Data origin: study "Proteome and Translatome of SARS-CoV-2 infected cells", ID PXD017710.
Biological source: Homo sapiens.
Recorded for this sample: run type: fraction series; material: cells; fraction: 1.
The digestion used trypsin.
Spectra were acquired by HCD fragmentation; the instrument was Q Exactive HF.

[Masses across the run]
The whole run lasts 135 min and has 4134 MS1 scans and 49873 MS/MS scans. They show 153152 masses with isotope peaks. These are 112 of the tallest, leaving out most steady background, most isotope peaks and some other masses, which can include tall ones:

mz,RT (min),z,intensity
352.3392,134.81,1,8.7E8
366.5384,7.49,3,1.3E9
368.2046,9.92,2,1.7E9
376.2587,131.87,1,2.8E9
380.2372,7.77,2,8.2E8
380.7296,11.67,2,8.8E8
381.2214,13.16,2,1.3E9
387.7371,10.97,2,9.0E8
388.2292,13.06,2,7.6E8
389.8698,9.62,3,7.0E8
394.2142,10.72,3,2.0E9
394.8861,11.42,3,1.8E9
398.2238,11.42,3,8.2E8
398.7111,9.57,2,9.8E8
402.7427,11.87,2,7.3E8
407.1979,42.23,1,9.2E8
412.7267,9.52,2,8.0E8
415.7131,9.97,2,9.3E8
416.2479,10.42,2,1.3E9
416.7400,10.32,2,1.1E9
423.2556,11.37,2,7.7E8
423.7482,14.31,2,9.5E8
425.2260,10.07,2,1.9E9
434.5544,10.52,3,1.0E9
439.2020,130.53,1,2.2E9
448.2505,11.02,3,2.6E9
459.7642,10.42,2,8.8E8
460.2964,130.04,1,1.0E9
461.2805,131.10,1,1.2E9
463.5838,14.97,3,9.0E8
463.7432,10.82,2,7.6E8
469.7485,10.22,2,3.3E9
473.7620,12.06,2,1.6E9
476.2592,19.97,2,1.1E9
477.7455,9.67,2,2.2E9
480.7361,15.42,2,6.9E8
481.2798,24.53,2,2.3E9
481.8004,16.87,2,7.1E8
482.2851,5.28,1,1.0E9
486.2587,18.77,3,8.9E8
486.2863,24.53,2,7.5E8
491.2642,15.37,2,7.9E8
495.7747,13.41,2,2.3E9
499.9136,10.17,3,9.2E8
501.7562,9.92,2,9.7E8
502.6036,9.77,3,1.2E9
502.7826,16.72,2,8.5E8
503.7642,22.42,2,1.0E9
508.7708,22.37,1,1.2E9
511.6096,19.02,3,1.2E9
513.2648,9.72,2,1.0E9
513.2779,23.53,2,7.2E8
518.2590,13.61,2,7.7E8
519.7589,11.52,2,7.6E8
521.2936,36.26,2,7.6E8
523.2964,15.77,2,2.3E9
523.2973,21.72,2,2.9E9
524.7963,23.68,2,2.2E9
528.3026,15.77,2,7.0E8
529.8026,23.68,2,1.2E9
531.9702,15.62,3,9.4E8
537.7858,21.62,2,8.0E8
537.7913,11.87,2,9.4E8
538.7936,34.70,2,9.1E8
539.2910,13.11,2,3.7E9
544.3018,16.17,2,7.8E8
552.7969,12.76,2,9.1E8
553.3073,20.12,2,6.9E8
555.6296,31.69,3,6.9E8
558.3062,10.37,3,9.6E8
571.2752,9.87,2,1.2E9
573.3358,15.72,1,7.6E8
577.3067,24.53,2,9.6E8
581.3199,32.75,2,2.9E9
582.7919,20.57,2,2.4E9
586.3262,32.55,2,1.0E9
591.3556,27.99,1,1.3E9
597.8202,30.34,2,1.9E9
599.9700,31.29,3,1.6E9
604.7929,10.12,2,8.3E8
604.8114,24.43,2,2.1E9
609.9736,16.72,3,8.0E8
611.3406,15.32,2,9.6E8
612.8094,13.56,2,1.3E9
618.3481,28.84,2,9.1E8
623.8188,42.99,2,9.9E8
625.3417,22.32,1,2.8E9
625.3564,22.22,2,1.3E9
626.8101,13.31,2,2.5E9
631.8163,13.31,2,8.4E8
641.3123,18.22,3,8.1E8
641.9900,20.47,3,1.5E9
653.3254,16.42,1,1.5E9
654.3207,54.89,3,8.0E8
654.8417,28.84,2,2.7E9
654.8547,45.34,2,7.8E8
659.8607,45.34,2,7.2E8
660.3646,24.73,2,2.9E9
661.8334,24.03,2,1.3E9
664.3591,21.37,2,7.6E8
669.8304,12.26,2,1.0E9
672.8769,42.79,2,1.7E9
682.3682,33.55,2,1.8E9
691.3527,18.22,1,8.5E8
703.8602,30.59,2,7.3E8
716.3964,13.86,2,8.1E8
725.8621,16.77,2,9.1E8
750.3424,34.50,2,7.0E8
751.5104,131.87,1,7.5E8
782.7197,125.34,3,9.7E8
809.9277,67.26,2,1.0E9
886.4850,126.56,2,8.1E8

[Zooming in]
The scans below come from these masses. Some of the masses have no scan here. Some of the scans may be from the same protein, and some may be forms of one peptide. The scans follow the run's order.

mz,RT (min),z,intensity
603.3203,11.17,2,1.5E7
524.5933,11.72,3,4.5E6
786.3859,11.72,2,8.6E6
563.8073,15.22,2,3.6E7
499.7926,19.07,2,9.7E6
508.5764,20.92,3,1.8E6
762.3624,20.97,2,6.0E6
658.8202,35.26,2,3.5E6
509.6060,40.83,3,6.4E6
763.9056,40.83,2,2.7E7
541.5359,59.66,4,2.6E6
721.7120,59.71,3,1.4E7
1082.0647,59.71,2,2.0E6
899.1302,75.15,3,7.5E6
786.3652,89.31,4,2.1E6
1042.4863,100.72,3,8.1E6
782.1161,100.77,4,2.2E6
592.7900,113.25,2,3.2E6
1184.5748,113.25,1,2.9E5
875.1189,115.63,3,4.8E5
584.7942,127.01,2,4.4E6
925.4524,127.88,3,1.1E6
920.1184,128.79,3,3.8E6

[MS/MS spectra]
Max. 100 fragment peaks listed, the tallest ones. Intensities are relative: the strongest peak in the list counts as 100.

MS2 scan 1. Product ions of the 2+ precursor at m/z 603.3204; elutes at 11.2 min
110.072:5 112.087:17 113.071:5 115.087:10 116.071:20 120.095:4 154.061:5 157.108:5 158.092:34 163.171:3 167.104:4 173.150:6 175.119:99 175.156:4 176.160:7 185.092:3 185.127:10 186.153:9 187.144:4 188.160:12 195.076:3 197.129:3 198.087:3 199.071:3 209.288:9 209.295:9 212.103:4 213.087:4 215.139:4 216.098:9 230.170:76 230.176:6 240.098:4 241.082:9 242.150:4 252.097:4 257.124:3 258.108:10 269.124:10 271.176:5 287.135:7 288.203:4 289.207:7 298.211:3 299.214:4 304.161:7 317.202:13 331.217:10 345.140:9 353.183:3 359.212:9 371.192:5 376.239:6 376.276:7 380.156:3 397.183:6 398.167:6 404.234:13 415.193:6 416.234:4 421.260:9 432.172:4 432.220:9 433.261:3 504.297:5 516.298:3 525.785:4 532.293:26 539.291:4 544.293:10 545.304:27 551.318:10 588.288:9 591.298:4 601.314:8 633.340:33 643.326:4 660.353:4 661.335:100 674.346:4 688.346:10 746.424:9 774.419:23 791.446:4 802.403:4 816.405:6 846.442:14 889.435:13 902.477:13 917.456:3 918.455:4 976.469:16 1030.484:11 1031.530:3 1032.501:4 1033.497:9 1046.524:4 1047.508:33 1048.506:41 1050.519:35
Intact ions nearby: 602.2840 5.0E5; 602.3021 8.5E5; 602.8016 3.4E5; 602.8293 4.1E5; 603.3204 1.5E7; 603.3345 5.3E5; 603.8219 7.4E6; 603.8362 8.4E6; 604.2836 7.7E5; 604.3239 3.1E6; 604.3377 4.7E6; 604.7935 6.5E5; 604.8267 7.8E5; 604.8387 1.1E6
Assignments: y1 +R 175.119, y2 +E 304.161, y3 +Q 432.220, y4 +I 545.304, y5 +E 674.346, y6 +Q 802.403, y7 +S 889.435, b1 +[TMT6plex]-S 317.202, b2 +S 404.234, b3 +Q 532.293, b4 +E 661.335, b5 +I 774.419, b6 +Q 902.477, y1-18 157.108, y1-17 158.092, y2-17 287.135, y3-17 415.193, b4-18 643.326, a1 289.207, a2 376.239, a3 504.297, a4 633.340, a5 746.424, int. SQE 345.140, int. QEI-18 353.183, int. QEI 371.192, immonium R-17 112.087, whole tag 230.170
Rank 1: [TMT6plex]-SSQEIQER
Probability correct: 0.99
Not ruled out: -
Protein: Opioid growth factor receptor (OGFR, Q9NZT2)

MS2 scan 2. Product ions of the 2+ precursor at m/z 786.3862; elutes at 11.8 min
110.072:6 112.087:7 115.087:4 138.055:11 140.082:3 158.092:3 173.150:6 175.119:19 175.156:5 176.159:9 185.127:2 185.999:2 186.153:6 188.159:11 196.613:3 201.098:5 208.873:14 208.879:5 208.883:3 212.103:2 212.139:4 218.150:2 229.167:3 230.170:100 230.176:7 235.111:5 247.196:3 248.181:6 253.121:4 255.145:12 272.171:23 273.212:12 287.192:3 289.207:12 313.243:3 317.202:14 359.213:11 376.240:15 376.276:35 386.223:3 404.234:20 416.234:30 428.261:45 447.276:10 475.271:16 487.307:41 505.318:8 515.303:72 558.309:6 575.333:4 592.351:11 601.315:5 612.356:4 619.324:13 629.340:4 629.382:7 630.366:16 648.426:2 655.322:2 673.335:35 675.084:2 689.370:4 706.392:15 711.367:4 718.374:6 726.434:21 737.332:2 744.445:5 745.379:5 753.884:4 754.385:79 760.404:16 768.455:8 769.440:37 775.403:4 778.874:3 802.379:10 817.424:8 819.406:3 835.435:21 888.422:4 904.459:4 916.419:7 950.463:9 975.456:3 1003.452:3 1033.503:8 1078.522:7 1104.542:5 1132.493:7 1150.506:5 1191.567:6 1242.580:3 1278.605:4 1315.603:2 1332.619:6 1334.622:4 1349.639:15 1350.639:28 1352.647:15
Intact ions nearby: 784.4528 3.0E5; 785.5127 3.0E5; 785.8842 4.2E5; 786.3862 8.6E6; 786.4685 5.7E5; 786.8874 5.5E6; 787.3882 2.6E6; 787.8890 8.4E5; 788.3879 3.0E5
Assignments: y1 +K[TMT6plex] 376.276, y2 +E 505.318, y3 +S 592.351, y4 +N 706.392, y5 +E 835.435, y6 +D 950.463, b1 +[TMT6plex]-S 317.202, b2 +S 404.234, b3 +A 475.271, b5 +M[Oxidation]D 737.332, y2-18 487.307, y4-17 689.370, y5-18 817.424, y7-64 1033.503, y8-64 1104.542, y9-64 1191.567, b2-18 386.223, b4-64 558.309, b5-64 673.335, b6-64 802.379, b7-64 916.419, b8-64 1003.452, b9-64 1132.493, a1 289.207, a2 376.240, a3 447.276, precursor-64^2 754.385, whole tag 230.170
Rank 1: [TMT6plex]-SSAM[Oxidation]DENSEK[TMT6plex]
Probability correct: 0.99
Not ruled out: -
Protein: Proteinase-activated receptor 2 (F2RL1, P55085)

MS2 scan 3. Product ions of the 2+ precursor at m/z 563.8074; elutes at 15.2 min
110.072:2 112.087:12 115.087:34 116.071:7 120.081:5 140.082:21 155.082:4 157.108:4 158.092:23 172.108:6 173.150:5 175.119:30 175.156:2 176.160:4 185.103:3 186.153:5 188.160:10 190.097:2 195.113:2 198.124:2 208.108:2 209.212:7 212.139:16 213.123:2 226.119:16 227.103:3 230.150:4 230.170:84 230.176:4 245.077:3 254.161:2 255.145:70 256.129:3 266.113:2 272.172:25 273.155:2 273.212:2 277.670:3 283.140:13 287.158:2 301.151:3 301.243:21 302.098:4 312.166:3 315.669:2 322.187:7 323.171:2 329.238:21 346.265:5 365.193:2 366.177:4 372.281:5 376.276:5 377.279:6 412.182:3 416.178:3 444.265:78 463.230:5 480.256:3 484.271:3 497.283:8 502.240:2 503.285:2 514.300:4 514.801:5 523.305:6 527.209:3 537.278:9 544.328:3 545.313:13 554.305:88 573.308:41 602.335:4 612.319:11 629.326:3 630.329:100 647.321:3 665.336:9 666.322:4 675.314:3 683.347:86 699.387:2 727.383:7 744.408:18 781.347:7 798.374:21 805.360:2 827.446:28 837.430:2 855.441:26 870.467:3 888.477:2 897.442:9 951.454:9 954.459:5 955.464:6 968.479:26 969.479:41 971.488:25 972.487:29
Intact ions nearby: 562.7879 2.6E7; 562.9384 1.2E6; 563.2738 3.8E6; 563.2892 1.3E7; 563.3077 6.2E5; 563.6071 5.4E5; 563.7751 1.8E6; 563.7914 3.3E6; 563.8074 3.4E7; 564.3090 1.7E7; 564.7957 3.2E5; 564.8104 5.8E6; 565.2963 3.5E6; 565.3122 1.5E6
Assignments: y1 +R 175.119, y2 +P 272.172, y4 +PQ 497.283, y5 +G 554.305, y6 +E 683.347, y7 +D 798.374, b1 +[TMT6plex]-V 329.238, b2 +D 444.265, b3 +E 573.308, b4 +G 630.329, b5 +P 727.383, b6 +Q 855.441, y1-18 157.108, y1-17 158.092, y2-18 254.161, y2-17 255.145, y4-17 480.256, y5-17 537.278, y6-18 665.336, y6-17 666.322, y7-17 781.347, b4-18 612.319, b6-18 837.430, a1 301.243, a3 545.313, a4 602.335, a5 699.387, a6 827.446, int. GP 155.082, int. PQ-28 198.124, int. PQ 226.119, int. DE 245.077, int. GPQ 283.140, int. DEG 302.098, int. PQP 323.171, int. EGPQ 412.182, immonium R-17 112.087, whole tag 230.170
Rank 1: [TMT6plex]-VDEGPQPR
Probability correct: 0.99
Not ruled out: -
Protein: Opioid growth factor receptor (OGFR, Q9NZT2)

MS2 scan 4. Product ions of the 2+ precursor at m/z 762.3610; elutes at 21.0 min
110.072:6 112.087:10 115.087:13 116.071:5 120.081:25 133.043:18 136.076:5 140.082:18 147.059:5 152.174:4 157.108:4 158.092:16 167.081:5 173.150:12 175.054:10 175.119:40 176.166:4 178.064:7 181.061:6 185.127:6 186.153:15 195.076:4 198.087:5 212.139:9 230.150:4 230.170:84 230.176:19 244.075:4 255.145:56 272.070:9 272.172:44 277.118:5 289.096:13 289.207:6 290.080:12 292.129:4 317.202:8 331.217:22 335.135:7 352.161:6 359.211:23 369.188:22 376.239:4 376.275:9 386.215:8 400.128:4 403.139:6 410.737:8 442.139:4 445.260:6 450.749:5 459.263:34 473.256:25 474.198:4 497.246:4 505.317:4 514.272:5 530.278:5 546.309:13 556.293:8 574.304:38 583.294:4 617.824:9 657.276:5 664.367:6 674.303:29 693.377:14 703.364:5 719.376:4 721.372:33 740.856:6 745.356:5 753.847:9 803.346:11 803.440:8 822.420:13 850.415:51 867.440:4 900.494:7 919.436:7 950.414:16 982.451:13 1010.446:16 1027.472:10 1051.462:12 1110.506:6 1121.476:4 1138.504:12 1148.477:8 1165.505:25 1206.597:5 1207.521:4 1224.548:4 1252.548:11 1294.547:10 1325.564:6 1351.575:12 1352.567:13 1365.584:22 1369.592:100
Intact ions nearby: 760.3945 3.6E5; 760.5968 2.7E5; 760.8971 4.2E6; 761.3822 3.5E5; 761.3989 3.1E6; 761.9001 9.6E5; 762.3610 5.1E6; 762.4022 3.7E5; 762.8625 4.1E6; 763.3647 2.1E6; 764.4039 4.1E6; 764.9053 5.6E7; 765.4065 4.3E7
Assignments: y1 +R 175.119, y2 +P 272.172, y3 +N 386.215, y4 +Q 514.272, y5 +C[Carbamidomethyl] 674.303, y6 +E 803.346, y7 +F 950.414, y8 +T 1051.462, y9 +N 1165.505, b1 +[TMT6plex]-E 359.211, b2 +N 473.256, b3 +T 574.304, b4 +F 721.372, b5 +E 850.415, b6 +C[Carbamidomethyl] 1010.446, b7 +Q 1138.504, b8 +N 1252.548, y1-18 157.108, y1-17 158.092, y2-17 255.145, y3-17 369.188, y4-17 497.246, y5-17 657.276, y9-17 1148.477, b3-18 556.293, b4-18 703.364, b7-17 1121.476, a1 331.217, a2 445.260, a3 546.309, a4 693.377, a5 822.420, a6 982.451, a7 1110.506, a8 1224.548, precursor-17^2 753.847, int. EC[Carbamidomethyl]-18 272.070, int. FE 277.118, int. C[Carbamidomethyl]Q 289.096, int. EC[Carbamidomethyl] 290.080, int. C[Carbamidomethyl]QN 403.139, immonium R-17 112.087, immonium F 120.081, immonium C(cam) 133.043, whole tag 230.170
Rank 1: [TMT6plex]-ENTFEC[Carbamidomethyl]QNPR
Probability correct: 0.99
Not ruled out: -
Protein: Lymphocyte antigen 6K (LY6K, Q17RY6)

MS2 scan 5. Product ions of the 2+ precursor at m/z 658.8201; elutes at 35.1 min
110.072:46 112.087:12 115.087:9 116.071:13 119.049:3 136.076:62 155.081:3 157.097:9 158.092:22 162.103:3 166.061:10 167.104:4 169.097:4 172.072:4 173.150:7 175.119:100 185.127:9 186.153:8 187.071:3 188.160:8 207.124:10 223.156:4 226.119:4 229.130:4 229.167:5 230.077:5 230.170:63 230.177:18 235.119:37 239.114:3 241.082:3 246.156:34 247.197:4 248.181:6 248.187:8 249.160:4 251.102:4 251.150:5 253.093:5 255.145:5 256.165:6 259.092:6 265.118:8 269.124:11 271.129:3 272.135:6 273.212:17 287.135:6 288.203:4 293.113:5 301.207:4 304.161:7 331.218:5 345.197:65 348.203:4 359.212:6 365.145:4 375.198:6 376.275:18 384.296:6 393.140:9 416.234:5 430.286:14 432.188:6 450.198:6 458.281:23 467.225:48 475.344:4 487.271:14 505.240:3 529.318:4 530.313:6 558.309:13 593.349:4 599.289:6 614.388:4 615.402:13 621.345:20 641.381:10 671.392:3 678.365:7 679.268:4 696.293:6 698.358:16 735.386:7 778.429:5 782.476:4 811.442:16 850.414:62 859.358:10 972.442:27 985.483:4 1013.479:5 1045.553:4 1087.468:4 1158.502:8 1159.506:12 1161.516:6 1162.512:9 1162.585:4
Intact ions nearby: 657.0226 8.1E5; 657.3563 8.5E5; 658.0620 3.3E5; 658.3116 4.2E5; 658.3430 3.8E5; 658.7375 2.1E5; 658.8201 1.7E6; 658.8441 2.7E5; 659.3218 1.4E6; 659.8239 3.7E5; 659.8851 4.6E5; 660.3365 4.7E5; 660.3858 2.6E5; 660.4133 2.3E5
Assignments: y1 +R 175.119, y2 +E 304.161, y3 +Y 467.225, y6 +GGD 696.293, y7 +Y 859.358, y8 +I 972.442, b1 +[TMT6plex]-D 345.197, b2 +I 458.281, b3 +Y 621.345, b4 +G 678.365, b5 +G 735.386, b6 +D 850.414, b7 +Y 1013.479, y1-17 158.092, y2-17 287.135, y3-17 450.198, y6-17 679.268, a2 430.286, a3 593.349, a7 985.483, int. GGD 230.077, int. YE-28 265.118, int. YE 293.113, int. YGGD 393.140, immonium R-17 112.087, immonium Y 136.076, whole tag 230.170
Rank 1: [TMT6plex]-DIYGGDYER
Probability correct: 0.99
Not ruled out: -
Protein: Pantothenate kinase 1 (PANK1, Q8TE04) (or a close relative)

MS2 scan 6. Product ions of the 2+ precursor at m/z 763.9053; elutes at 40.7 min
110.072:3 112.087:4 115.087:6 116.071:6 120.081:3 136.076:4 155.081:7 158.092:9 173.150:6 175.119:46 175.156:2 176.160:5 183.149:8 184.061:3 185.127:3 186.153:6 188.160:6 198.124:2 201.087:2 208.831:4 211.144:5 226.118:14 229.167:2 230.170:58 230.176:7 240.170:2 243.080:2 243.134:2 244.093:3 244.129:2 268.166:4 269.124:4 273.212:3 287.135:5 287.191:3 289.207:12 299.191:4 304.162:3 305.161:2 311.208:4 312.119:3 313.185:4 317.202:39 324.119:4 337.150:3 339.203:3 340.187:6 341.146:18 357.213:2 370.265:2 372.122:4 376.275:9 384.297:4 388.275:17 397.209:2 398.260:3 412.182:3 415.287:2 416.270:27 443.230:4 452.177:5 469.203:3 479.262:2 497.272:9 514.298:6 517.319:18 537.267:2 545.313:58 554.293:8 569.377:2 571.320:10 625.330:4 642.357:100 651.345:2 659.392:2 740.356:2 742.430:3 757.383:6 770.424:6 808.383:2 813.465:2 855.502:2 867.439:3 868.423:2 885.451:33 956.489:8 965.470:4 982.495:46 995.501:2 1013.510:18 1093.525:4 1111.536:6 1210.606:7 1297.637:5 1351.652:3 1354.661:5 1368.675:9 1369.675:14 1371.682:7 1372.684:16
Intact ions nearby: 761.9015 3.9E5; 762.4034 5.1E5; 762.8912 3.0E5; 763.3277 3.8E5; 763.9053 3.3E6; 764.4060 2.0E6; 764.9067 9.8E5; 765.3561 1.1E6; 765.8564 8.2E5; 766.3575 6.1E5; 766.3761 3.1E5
Assignments: y1 +R 175.119, y2 +E 304.162, y4 +PL 514.298, y5 +G 571.320, y7 +DA 757.383, y8^2 +Q 443.230, y9 +P 982.495, y10 +E 1111.536, y11 +V 1210.606, b1 +[TMT6plex]-S 317.202, b2 +V 416.270, b3 +E 545.313, b5 +PQ 770.424, b6 +D 885.451, b7 +A 956.489, b8 +G 1013.510, y1-17 158.092, y2-17 287.135, y4-17 497.272, y5-17 554.293, y6-17 625.330, y7-17 740.356, y9-17 965.470, b2-18 398.260, b6-18 867.439, b6-17 868.423, b8-18 995.501, a1 289.207, a2 388.275, a3 517.319, a5 742.430, int. GP 155.081, int. PL-28 183.149, int. PQ-28 198.124, int. PL 211.144, int. PQ 226.118, int. LE 243.134, int. QD 244.093, int. GPL 268.166, int. AGPL 339.203, int. PLE 340.187, int. PQD 341.146, int. GPLE 397.209, int. PQDA 412.182, int. PQDAG 469.203, immonium R-17 112.087, whole tag 230.170
Rank 1: [TMT6plex]-SVEPQDAGPLER
Probability correct: 0.99
Not ruled out: -
Protein: Opioid growth factor receptor (OGFR, Q9NZT2)

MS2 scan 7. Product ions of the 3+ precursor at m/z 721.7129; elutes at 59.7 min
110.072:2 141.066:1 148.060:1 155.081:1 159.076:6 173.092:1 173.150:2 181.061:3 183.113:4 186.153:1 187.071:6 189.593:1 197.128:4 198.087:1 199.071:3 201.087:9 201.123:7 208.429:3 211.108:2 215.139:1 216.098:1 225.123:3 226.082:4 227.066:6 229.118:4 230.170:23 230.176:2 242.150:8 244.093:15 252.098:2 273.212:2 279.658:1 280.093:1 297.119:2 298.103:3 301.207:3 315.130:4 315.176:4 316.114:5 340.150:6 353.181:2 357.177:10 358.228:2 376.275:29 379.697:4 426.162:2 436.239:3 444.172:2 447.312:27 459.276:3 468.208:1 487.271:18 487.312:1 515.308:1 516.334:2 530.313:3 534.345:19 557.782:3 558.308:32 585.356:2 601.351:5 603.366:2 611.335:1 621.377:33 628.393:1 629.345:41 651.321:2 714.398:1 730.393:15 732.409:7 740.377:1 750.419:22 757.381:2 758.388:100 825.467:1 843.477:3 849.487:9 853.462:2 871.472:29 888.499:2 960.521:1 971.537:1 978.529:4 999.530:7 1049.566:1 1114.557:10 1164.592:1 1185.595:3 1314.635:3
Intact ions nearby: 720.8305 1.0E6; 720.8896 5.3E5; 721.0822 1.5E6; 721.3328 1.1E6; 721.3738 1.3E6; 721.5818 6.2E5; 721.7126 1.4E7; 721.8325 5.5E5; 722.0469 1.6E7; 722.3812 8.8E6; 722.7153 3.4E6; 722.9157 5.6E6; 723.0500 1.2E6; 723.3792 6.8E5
Assignments: y1 +K[TMT6plex] 376.275, y2 +A 447.312, y3 +S 534.345, y4 +S 621.377, y5 +E 750.419, y6 +V 849.487, y7 +E 978.529, y8 +A 1049.566, y9 +D 1164.592, b1 +[TMT6plex]-A 301.207, b2 +G 358.228, b3 +E 487.271, b4 +A 558.308, b5 +A 629.345, b6 +E 758.388, b7 +L 871.472, b8 +Q 999.530, b9 +D 1114.557, b10 +A 1185.595, b11 +E 1314.635, y3-18 516.334, y4-18 603.366, y5-18 732.409, y7-18 960.521, b5-18 611.335, b6-18 740.377, b7-18 853.462, a1 273.212, a3 459.276, a4 530.313, a5 601.351, a6 730.393, a7 843.477, a8 971.537, int. SA-18 141.066, int. SA 159.076, int. EA-28 173.092, int. GE 187.071, int. EA 201.087, int. EV-28 201.123, int. EV-18 211.108, int. QD-28 216.098, int. EV 229.118, int. LQ 242.150, int. QD 244.093, int. DAE-18 298.103, int. QDA 315.130, int. DAE 316.114, int. LQD 357.177, int. QDAE 444.172, whole tag 230.170
Rank 1: [TMT6plex]-AGEAAELQDAEVESSAK[TMT6plex]
Probability correct: 0.99
Not ruled out: -
Protein: Opioid growth factor receptor (OGFR, Q9NZT2)

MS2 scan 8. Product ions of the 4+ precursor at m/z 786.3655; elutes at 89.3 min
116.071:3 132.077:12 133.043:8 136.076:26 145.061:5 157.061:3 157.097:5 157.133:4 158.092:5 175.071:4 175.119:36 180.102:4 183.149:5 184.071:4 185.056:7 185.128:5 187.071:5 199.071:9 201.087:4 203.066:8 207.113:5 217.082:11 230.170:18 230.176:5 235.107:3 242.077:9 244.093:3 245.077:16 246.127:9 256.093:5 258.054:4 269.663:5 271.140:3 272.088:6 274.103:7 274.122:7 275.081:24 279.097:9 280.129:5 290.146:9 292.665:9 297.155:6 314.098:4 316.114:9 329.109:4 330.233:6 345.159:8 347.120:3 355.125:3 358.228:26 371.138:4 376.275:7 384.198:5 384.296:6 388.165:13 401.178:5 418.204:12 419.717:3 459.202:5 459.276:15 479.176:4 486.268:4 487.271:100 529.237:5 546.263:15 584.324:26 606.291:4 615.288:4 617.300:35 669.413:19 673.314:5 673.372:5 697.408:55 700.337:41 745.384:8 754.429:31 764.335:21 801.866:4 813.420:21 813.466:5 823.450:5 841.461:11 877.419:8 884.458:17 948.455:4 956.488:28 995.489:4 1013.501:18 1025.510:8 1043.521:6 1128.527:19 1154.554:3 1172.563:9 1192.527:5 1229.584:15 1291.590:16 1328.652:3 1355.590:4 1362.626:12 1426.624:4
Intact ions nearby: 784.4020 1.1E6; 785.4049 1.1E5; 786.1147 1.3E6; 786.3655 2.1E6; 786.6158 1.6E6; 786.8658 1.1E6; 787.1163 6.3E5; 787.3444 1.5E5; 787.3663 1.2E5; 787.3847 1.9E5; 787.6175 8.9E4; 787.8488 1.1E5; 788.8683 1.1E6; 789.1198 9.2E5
Assignments: y1 +R 175.119, y2 +D 290.146, y3 +Q 418.204, y4 +Q 546.263, y5 +A 617.300, y6 +M[Oxidation] 764.335, y7 +I 877.419, y8 +A 948.455, y10 +DE 1192.527, y11 +Y 1355.590, y12 +A 1426.624, b1 +[TMT6plex]-Q 358.228, b2 +E 487.271, b3 +P 584.324, b4 +L 697.408, b5 +G 754.429, b6 +S 841.461, b7 +D 956.488, b8 +S 1043.521, b9 +E 1172.563, b10 +G 1229.584, b11 +V 1328.652, y1-17 158.092, y3-17 401.178, y4-17 529.237, y6-64 700.337, y7-64 813.420, y8-64 884.458, y9-64 1013.501, y10-64 1128.527, y11-64 1291.590, y12-64 1362.626, b6-18 823.450, b8-18 1025.510, b9-18 1154.554, a1 330.233, a2 459.276, a4 669.413, a6 813.466, int. GS 145.061, int. GV 157.097, int. LA-28 157.133, int. SD-28 175.071, int. SD-18 185.056, int. LA 185.128, int. EG 187.071, int. SE-18 199.071, int. EA 201.087, int. SD 203.066, int. AY-28 207.113, int. SE 217.082, int. AY 235.107, int. QD 244.093, int. DE 245.077, int. C[Carbamidomethyl]L-28 246.127, int. SEG-18 256.093, int. GVN 271.140, int. SEG 274.103, int. C[Carbamidomethyl]L 274.122, int. NC[Carbamidomethyl] 275.081, int. YD 279.097, int. DEA 316.114, int. C[Carbamidomethyl]LA 345.159, int. GSDS 347.120, int. NC[Carbamidomethyl]L 388.165, int. NC[Carbamidomethyl]LA 459.202, int. AYDE 479.176, immonium C(cam) 133.043, immonium Y 136.076, whole tag 230.170
Rank 1: [TMT6plex]-QEPLGSDSEGVNC[Carbamidomethyl]LAYDEAIM[Oxidation]AQQDR as its M+1 isotope
Probability correct: 0.99
Not ruled out: -
Protein: Ubiquitin thioesterase OTUB1 (OTUB1, Q96FW1)

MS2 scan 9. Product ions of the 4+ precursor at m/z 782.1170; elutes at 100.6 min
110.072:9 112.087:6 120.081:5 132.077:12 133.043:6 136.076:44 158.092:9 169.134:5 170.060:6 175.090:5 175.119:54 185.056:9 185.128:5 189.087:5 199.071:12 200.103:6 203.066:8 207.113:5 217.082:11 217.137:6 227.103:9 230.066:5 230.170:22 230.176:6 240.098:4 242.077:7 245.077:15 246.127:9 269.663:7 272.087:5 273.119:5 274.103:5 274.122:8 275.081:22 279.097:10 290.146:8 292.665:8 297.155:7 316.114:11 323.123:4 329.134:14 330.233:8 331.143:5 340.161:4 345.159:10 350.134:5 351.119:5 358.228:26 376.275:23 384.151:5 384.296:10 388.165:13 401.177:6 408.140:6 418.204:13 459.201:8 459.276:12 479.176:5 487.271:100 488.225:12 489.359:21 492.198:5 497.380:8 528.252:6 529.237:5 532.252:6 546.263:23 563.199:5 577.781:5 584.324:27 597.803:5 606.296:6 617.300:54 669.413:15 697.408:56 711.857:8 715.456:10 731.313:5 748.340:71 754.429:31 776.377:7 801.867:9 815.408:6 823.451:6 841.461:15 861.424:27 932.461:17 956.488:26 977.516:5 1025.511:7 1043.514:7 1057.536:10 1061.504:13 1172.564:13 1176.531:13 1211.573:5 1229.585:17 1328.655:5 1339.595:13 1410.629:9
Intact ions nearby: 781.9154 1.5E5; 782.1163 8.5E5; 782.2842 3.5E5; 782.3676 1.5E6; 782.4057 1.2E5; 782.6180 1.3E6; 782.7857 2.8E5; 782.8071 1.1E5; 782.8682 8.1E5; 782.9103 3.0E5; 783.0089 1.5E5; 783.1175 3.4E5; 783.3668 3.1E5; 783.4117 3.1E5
Assignments: y1 +R 175.119, y2 +D 290.146, y3 +Q 418.204, y4 +Q 546.263, y5 +A 617.300, y6 +M 748.340, y7 +I 861.424, y8 +A 932.461, y9 +E 1061.504, y10 +D 1176.531, y11 +Y 1339.595, y12 +A 1410.629, b1 +[TMT6plex]-Q 358.228, b2 +E 487.271, b3 +P 584.324, b4 +L 697.408, b5 +G 754.429, b6 +S 841.461, b7 +D 956.488, b8 +S 1043.514, b9 +E 1172.564, b10 +G 1229.585, b11 +V 1328.655, y1-17 158.092, y2-17 273.119, y3-17 401.177, y4-18 528.252, y4-17 529.237, y6-17 731.313, b6-18 823.451, b8-18 1025.511, b10-18 1211.573, a1 330.233, a2 459.276, a4 669.413, int. SD-18 185.056, int. LA 185.128, int. SE-28 189.087, int. SE-18 199.071, int. AQ 200.103, int. SD 203.066, int. SE 217.082, int. EP 227.103, int. DE 245.077, int. C[Carbamidomethyl]L-28 246.127, int. SEG 274.103, int. C[Carbamidomethyl]L 274.122, int. NC[Carbamidomethyl] 275.081, int. YD 279.097, int. DEA 316.114, int. MAQ 331.143, int. C[Carbamidomethyl]LA 345.159, int. AYD 350.134, int. NC[Carbamidomethyl]L 388.165, int. YDE 408.140, int. NC[Carbamidomethyl]LA 459.201, int. AYDE 479.176, immonium R-17 112.087, immonium C(cam) 133.043, immonium Y 136.076, whole tag 230.170
Rank 1: [TMT6plex]-QEPLGSDSEGVNC[Carbamidomethyl]LAYDEAIMAQQDR
Probability correct: 0.99
Not ruled out: -
Protein: Ubiquitin thioesterase OTUB1 (OTUB1, Q96FW1)

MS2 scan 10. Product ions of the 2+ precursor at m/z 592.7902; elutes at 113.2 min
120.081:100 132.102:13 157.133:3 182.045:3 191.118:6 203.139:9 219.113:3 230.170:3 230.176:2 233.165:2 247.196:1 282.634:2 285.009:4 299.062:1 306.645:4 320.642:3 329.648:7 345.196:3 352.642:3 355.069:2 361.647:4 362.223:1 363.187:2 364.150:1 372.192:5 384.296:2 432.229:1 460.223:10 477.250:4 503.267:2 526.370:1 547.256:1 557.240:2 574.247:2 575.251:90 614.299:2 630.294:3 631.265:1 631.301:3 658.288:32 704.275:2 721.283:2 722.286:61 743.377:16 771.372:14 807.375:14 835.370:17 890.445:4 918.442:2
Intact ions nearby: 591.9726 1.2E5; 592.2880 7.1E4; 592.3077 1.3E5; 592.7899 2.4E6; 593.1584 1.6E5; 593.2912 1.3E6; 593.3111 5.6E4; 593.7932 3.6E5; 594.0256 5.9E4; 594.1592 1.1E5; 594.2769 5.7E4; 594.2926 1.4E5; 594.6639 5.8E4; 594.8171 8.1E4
Assignments: y1 +L 132.102, y2 +A 203.139, b1 +[TMT6plex]-D 345.196, b2 +D 460.223, b3 +D 575.251, b4 +M[Oxidation] 722.286, b5 +L 835.370, b3-18 557.240, b4-64 658.288, b4-18 704.275, b5-64 771.372, b6-64 918.442, a2 432.229, a3 547.256, a5 807.375, int. FA-28 191.118, int. FA 219.113, immonium F 120.081, whole tag 230.170
Rank 1: [TMT6plex]-DDDM[Oxidation]LFAL
Probability correct: 0.99
Not ruled out: -
Protein: Target of Myb1 membrane trafficking protein (TOM1, O60784)

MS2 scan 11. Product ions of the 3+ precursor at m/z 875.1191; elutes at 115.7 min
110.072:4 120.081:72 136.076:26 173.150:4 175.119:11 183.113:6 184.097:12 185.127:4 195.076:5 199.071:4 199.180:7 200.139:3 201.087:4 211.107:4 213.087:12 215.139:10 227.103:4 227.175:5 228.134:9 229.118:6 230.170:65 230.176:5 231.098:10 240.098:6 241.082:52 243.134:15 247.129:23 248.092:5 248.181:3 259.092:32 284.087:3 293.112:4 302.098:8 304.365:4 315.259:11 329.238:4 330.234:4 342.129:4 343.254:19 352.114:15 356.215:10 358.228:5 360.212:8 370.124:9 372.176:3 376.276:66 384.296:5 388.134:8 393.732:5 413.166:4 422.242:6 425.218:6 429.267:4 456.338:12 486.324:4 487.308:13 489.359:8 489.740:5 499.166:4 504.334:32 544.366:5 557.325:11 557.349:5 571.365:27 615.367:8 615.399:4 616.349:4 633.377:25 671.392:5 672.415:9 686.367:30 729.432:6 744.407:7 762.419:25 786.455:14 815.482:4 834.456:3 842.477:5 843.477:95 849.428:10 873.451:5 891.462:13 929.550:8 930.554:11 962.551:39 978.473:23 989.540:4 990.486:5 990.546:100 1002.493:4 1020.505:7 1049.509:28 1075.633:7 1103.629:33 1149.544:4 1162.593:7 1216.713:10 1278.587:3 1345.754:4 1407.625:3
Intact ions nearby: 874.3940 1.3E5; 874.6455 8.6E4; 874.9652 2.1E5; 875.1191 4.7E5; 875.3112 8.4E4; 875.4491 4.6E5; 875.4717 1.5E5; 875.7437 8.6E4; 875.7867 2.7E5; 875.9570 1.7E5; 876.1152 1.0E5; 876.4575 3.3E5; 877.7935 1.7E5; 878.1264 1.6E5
Assignments: y1 +K[TMT6plex] 376.276, y2 +Q 504.334, y3 +E 633.377, y4 +E 762.419, y5 +E 891.462, y6 +E 1020.505, y7 +E 1149.544, y8 +E 1278.587, y9 +E 1407.625, b1 +[TMT6plex]-I 343.254, b2 +I 456.338, b3 +D 571.365, b4 +T 672.415, b5 +G 729.432, b6 +G 786.455, b7 +G 843.477, b8 +F 990.546, b9 +I 1103.629, b10 +L 1216.713, b11 +E 1345.754, y2-18 486.324, y2-17 487.308, y3-18 615.367, y3-17 616.349, y4-18 744.407, y5-18 873.451, y6-18 1002.493, a1 315.259, a7 815.482, a8 962.551, a9 1075.633, int. IL-28 199.180, int. LE-28 215.139, int. IL 227.175, int. ID 229.118, int. EE-28 231.098, int. EE-18 241.082, int. LE 243.134, int. EE 259.092, int. ILE 356.215, int. EEE-18 370.124, int. LEE 372.176, int. EEE 388.134, immonium F 120.081, whole tag 230.170
Rank 1: [TMT6plex]-IIDTGGGFILEEEEEEEQK[TMT6plex]
Probability correct: 0.99
Not ruled out: -
Protein: DNA repair protein complementing XP-A cells (XPA, P23025)

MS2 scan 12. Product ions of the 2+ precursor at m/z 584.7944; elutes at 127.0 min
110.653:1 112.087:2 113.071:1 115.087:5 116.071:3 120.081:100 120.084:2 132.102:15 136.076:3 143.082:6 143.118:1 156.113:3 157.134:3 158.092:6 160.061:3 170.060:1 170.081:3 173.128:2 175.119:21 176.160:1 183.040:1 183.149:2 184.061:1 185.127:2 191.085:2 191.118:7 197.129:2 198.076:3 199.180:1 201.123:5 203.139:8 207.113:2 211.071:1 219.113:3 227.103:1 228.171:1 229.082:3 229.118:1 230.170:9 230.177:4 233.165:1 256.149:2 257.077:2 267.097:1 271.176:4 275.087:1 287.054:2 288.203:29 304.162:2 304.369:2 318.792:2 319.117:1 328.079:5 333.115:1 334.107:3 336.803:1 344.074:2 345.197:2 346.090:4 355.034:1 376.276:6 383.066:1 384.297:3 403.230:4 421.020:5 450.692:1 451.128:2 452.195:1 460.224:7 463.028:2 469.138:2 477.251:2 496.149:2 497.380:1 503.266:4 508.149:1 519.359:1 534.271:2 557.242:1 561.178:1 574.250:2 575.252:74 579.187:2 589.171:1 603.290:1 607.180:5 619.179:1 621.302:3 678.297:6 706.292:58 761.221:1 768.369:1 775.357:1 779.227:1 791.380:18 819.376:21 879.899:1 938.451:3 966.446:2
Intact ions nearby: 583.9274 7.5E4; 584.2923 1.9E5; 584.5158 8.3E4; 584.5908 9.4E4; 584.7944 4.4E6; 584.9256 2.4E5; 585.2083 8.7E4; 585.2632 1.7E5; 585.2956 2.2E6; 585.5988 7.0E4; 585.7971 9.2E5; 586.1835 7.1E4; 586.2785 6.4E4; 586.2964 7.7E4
Compared with scan 10, the neutral mass is about 15.99 Da lighter. Shared peaks include that scan's b1, b2, b3, y1 and y2. Shifted by that mass: that scan's b4 to 706.292, b5 to 819.376.
Assignments: y1 +L 132.102, y2 +A 203.139, b1 +[TMT6plex]-D 345.197, b2 +D 460.224, b3 +D 575.252, b4 +M 706.292, b5 +L 819.376, b6 +F 966.446, y2-18 185.127, b3-18 557.242, a4 678.297, a5 791.380, a6 938.451, int. FA-28 191.118, int. FA 219.113, immonium F 120.081, whole tag 230.170
Rank 1: [TMT6plex]-DDDMLFAL
Probability correct: 0.99
Not ruled out: -
Protein: Target of Myb1 membrane trafficking protein (TOM1, O60784)

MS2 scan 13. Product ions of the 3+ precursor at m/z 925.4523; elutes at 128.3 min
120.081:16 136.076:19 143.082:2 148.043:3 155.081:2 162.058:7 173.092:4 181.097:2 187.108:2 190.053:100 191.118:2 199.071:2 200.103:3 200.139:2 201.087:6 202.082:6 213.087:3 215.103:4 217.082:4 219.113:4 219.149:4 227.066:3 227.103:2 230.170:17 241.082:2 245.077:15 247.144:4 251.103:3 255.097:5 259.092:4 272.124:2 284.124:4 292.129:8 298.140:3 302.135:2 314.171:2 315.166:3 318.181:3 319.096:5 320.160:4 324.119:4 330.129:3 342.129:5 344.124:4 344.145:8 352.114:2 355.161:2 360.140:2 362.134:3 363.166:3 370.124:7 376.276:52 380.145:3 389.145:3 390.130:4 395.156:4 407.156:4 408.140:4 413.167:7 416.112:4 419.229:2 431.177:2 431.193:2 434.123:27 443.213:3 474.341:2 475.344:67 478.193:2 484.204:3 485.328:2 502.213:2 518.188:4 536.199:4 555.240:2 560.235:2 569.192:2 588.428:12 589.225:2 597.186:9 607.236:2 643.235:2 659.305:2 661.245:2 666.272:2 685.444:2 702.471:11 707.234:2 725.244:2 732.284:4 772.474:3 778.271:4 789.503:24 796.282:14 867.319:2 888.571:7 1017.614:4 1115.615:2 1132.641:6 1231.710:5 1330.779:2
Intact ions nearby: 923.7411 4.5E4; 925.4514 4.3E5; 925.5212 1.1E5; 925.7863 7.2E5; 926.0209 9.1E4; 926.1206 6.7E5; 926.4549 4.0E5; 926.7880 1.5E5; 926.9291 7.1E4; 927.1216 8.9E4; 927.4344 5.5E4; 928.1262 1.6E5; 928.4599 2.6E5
Assignments: y1 +K[TMT6plex] 376.276, y2 +V 475.344, y3 +I 588.428, y4 +N 702.471, y5 +S 789.503, y6 +V 888.571, y7 +E 1017.614, y8 +D 1132.641, y9 +V 1231.710, y10 +V 1330.779, b1 +[Acetyl]-M[Oxidation] 190.053, b2 +E 319.096, b3 +D 434.123, b4 +Y 597.186, b5 +Q 725.244, b6 +A 796.282, b7 +A 867.319, y4-17 685.444, y5-17 772.474, y8-17 1115.615, b2-64 255.097, b3-64 370.124, b3-18 416.112, b5-64 661.245, b5-18 707.234, b6-64 732.284, b6-18 778.271, a1 162.058, a4 569.192, int. AA 143.082, int. TA-18 155.081, int. TA 173.092, int. VS 187.108, int. AF-28 191.118, int. QA 200.103, int. AE 201.087, int. SN 202.082, int. VD 215.103, int. ED-28 217.082, int. AF 219.113, int. FV-28 219.149, int. ED-18 227.066, int. EE-18 241.082, int. ED 245.077, int. FV 247.144, int. EE 259.092, int. AAE 272.124, int. ETA-18 284.124, int. YQ 292.129, int. ETA 302.135, int. VVD 314.171, int. SNI 315.166, int. AFV 318.181, int. TAF 320.160, int. AEE 330.129, int. EET-18 342.129, int. VDE 344.145, int. EET 360.140, int. YQA 363.166, int. EDY-18 390.130, int. DYQ 407.156, int. EDY 408.140, int. TAFV 419.229, int. AEET 431.177, int. VVDE 443.213, int. DYQA 478.193, int. EDYQ 536.199, immonium F 120.081, immonium Y 136.076, whole tag 230.170
Rank 1: [Acetyl]-M[Oxidation]EDYQAAEETAFVVDEVSNIVK[TMT6plex]
Probability correct: 0.99
Not ruled out: -
Protein: Dynein light chain Tctex-type 1 (DYNLT1, P63172)

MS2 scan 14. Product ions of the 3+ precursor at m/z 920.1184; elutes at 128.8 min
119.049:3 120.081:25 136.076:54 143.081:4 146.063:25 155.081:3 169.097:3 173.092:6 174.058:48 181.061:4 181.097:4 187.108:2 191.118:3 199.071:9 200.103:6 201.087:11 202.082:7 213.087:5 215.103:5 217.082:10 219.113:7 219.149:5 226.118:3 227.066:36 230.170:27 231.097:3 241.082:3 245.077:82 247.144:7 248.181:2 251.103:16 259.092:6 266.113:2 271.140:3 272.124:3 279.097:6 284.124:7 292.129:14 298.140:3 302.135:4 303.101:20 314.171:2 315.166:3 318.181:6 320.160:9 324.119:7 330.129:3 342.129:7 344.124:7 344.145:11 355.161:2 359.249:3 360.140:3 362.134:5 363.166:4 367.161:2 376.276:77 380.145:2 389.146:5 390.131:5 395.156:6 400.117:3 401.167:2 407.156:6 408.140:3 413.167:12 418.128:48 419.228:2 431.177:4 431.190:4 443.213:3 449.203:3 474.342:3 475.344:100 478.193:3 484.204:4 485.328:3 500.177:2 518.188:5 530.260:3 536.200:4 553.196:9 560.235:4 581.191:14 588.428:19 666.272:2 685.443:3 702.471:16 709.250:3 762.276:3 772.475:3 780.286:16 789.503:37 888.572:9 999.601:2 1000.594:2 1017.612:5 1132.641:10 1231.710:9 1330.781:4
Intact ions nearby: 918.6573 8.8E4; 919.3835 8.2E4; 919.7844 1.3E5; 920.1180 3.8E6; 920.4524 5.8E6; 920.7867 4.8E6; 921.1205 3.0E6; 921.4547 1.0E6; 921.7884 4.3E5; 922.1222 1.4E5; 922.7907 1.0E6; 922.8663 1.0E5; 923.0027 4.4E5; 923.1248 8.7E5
Relative to scan 13, the neutral mass is about 16.00 Da lighter. The peaks in common include that scan's y3, y4, y5, y6, y7, y8, y9 and y10. Shifted by that mass: scan 13's b2 to 303.101, b3 to 418.128, b4 to 581.191, b5 to 709.250, b6 to 780.286.
Assignments: y1 +K[TMT6plex] 376.276, y2 +V 475.344, y3 +I 588.428, y4 +N 702.471, y5 +S 789.503, y6 +V 888.572, y7 +E 1017.612, y8 +D 1132.641, y9 +V 1231.710, y10 +V 1330.781, b1 +[Acetyl]-M 174.058, b2 +E 303.101, b3 +D 418.128, b4 +Y 581.191, b5 +Q 709.250, b6 +A 780.286, y1-17 359.249, y4-17 685.443, y5-17 772.475, y7-18 999.601, y7-17 1000.594, b3-18 400.117, b6-18 762.276, a1 146.063, a3 390.131, a4 553.196, int. AA 143.081, int. TA-18 155.081, int. VS-18 169.097, int. TA 173.092, int. VS 187.108, int. AF-28 191.118, int. QA 200.103, int. AE 201.087, int. SN 202.082, int. ET-18 213.087, int. VD 215.103, int. ED-28 217.082, int. AF 219.113, int. FV-28 219.149, int. ED-18 227.066, int. ET 231.097, int. EE-18 241.082, int. ED 245.077, int. FV 247.144, int. DY-28 251.103, int. EE 259.092, int. QAA 271.140, int. AAE 272.124, int. DY 279.097, int. ETA-18 284.124, int. YQ 292.129, int. ETA 302.135, int. VVD 314.171, int. SNI 315.166, int. AFV 318.181, int. TAF 320.160, int. AEE 330.129, int. EET-18 342.129, int. VDE 344.145, int. EET 360.140, int. YQA 363.166, int. AAEE 401.167, int. DYQ 407.156, int. EDY 408.140, int. TAFV 419.228, int. AEET 431.177, int. VVDE 443.213, int. ETAF 449.203, int. DYQA 478.193, int. EDYQ 536.200, immonium F 120.081, immonium Y 136.076, whole tag 230.170
Rank 1: [Acetyl]-MEDYQAAEETAFVVDEVSNIVK[TMT6plex]
Probability correct: 0.99
Not ruled out: -
Protein: Dynein light chain Tctex-type 1 (DYNLT1, P63172)

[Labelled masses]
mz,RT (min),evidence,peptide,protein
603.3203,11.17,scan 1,[TMT6plex]-SSQEIQER,OGFR
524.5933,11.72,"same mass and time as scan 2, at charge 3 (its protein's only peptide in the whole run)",[TMT6plex]-SSAM[Oxidation]DENSEK[TMT6plex],F2RL1 (rests on one peptide)
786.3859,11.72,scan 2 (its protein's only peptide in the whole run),[TMT6plex]-SSAM[Oxidation]DENSEK[TMT6plex],F2RL1 (rests on one peptide)
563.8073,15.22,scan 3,[TMT6plex]-VDEGPQPR,OGFR
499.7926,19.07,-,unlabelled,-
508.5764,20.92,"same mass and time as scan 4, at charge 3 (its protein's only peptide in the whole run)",[TMT6plex]-ENTFEC[Carbamidomethyl]QNPR,LY6K (rests on one peptide)
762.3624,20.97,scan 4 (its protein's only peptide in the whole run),[TMT6plex]-ENTFEC[Carbamidomethyl]QNPR,LY6K (rests on one peptide)
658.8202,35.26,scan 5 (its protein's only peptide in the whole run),[TMT6plex]-DIYGGDYER,PANK1 (or a close relative) (rests on one peptide)
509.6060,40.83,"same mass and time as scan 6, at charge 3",[TMT6plex]-SVEPQDAGPLER,OGFR
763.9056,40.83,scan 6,[TMT6plex]-SVEPQDAGPLER,OGFR
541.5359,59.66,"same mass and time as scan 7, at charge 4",[TMT6plex]-AGEAAELQDAEVESSAK[TMT6plex],OGFR
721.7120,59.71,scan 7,[TMT6plex]-AGEAAELQDAEVESSAK[TMT6plex],OGFR
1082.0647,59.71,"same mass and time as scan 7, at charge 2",[TMT6plex]-AGEAAELQDAEVESSAK[TMT6plex],OGFR
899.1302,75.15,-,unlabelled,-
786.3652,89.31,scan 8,[TMT6plex]-QEPLGSDSEGVNC[Carbamidomethyl]LAYDEAIM[Oxidation]AQQDR as its M+1 isotope,OTUB1
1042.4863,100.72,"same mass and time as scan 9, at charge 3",[TMT6plex]-QEPLGSDSEGVNC[Carbamidomethyl]LAYDEAIMAQQDR,OTUB1
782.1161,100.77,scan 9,[TMT6plex]-QEPLGSDSEGVNC[Carbamidomethyl]LAYDEAIMAQQDR,OTUB1
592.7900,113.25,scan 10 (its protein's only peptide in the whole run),[TMT6plex]-DDDM[Oxidation]LFAL,TOM1 (rests on one peptide)
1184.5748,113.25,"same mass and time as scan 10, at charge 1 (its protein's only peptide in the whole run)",[TMT6plex]-DDDM[Oxidation]LFAL,TOM1 (rests on one peptide)
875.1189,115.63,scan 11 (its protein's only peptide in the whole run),[TMT6plex]-IIDTGGGFILEEEEEEEQK[TMT6plex],XPA (rests on one peptide)
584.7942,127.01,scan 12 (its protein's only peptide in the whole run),[TMT6plex]-DDDMLFAL,TOM1 (rests on one peptide)
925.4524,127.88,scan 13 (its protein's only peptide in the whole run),[Acetyl]-M[Oxidation]EDYQAAEETAFVVDEVSNIVK[TMT6plex],DYNLT1 (rests on one peptide)
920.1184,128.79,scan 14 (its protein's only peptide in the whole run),[Acetyl]-MEDYQAAEETAFVVDEVSNIVK[TMT6plex],DYNLT1 (rests on one peptide)

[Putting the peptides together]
- Scans 1, 3, 6 and 7: 4 peptides of Opioid growth factor receptor (OGFR, Q9NZT2). These scans cover residues 159-166, 341-360 and 657-673 of its 677 residues.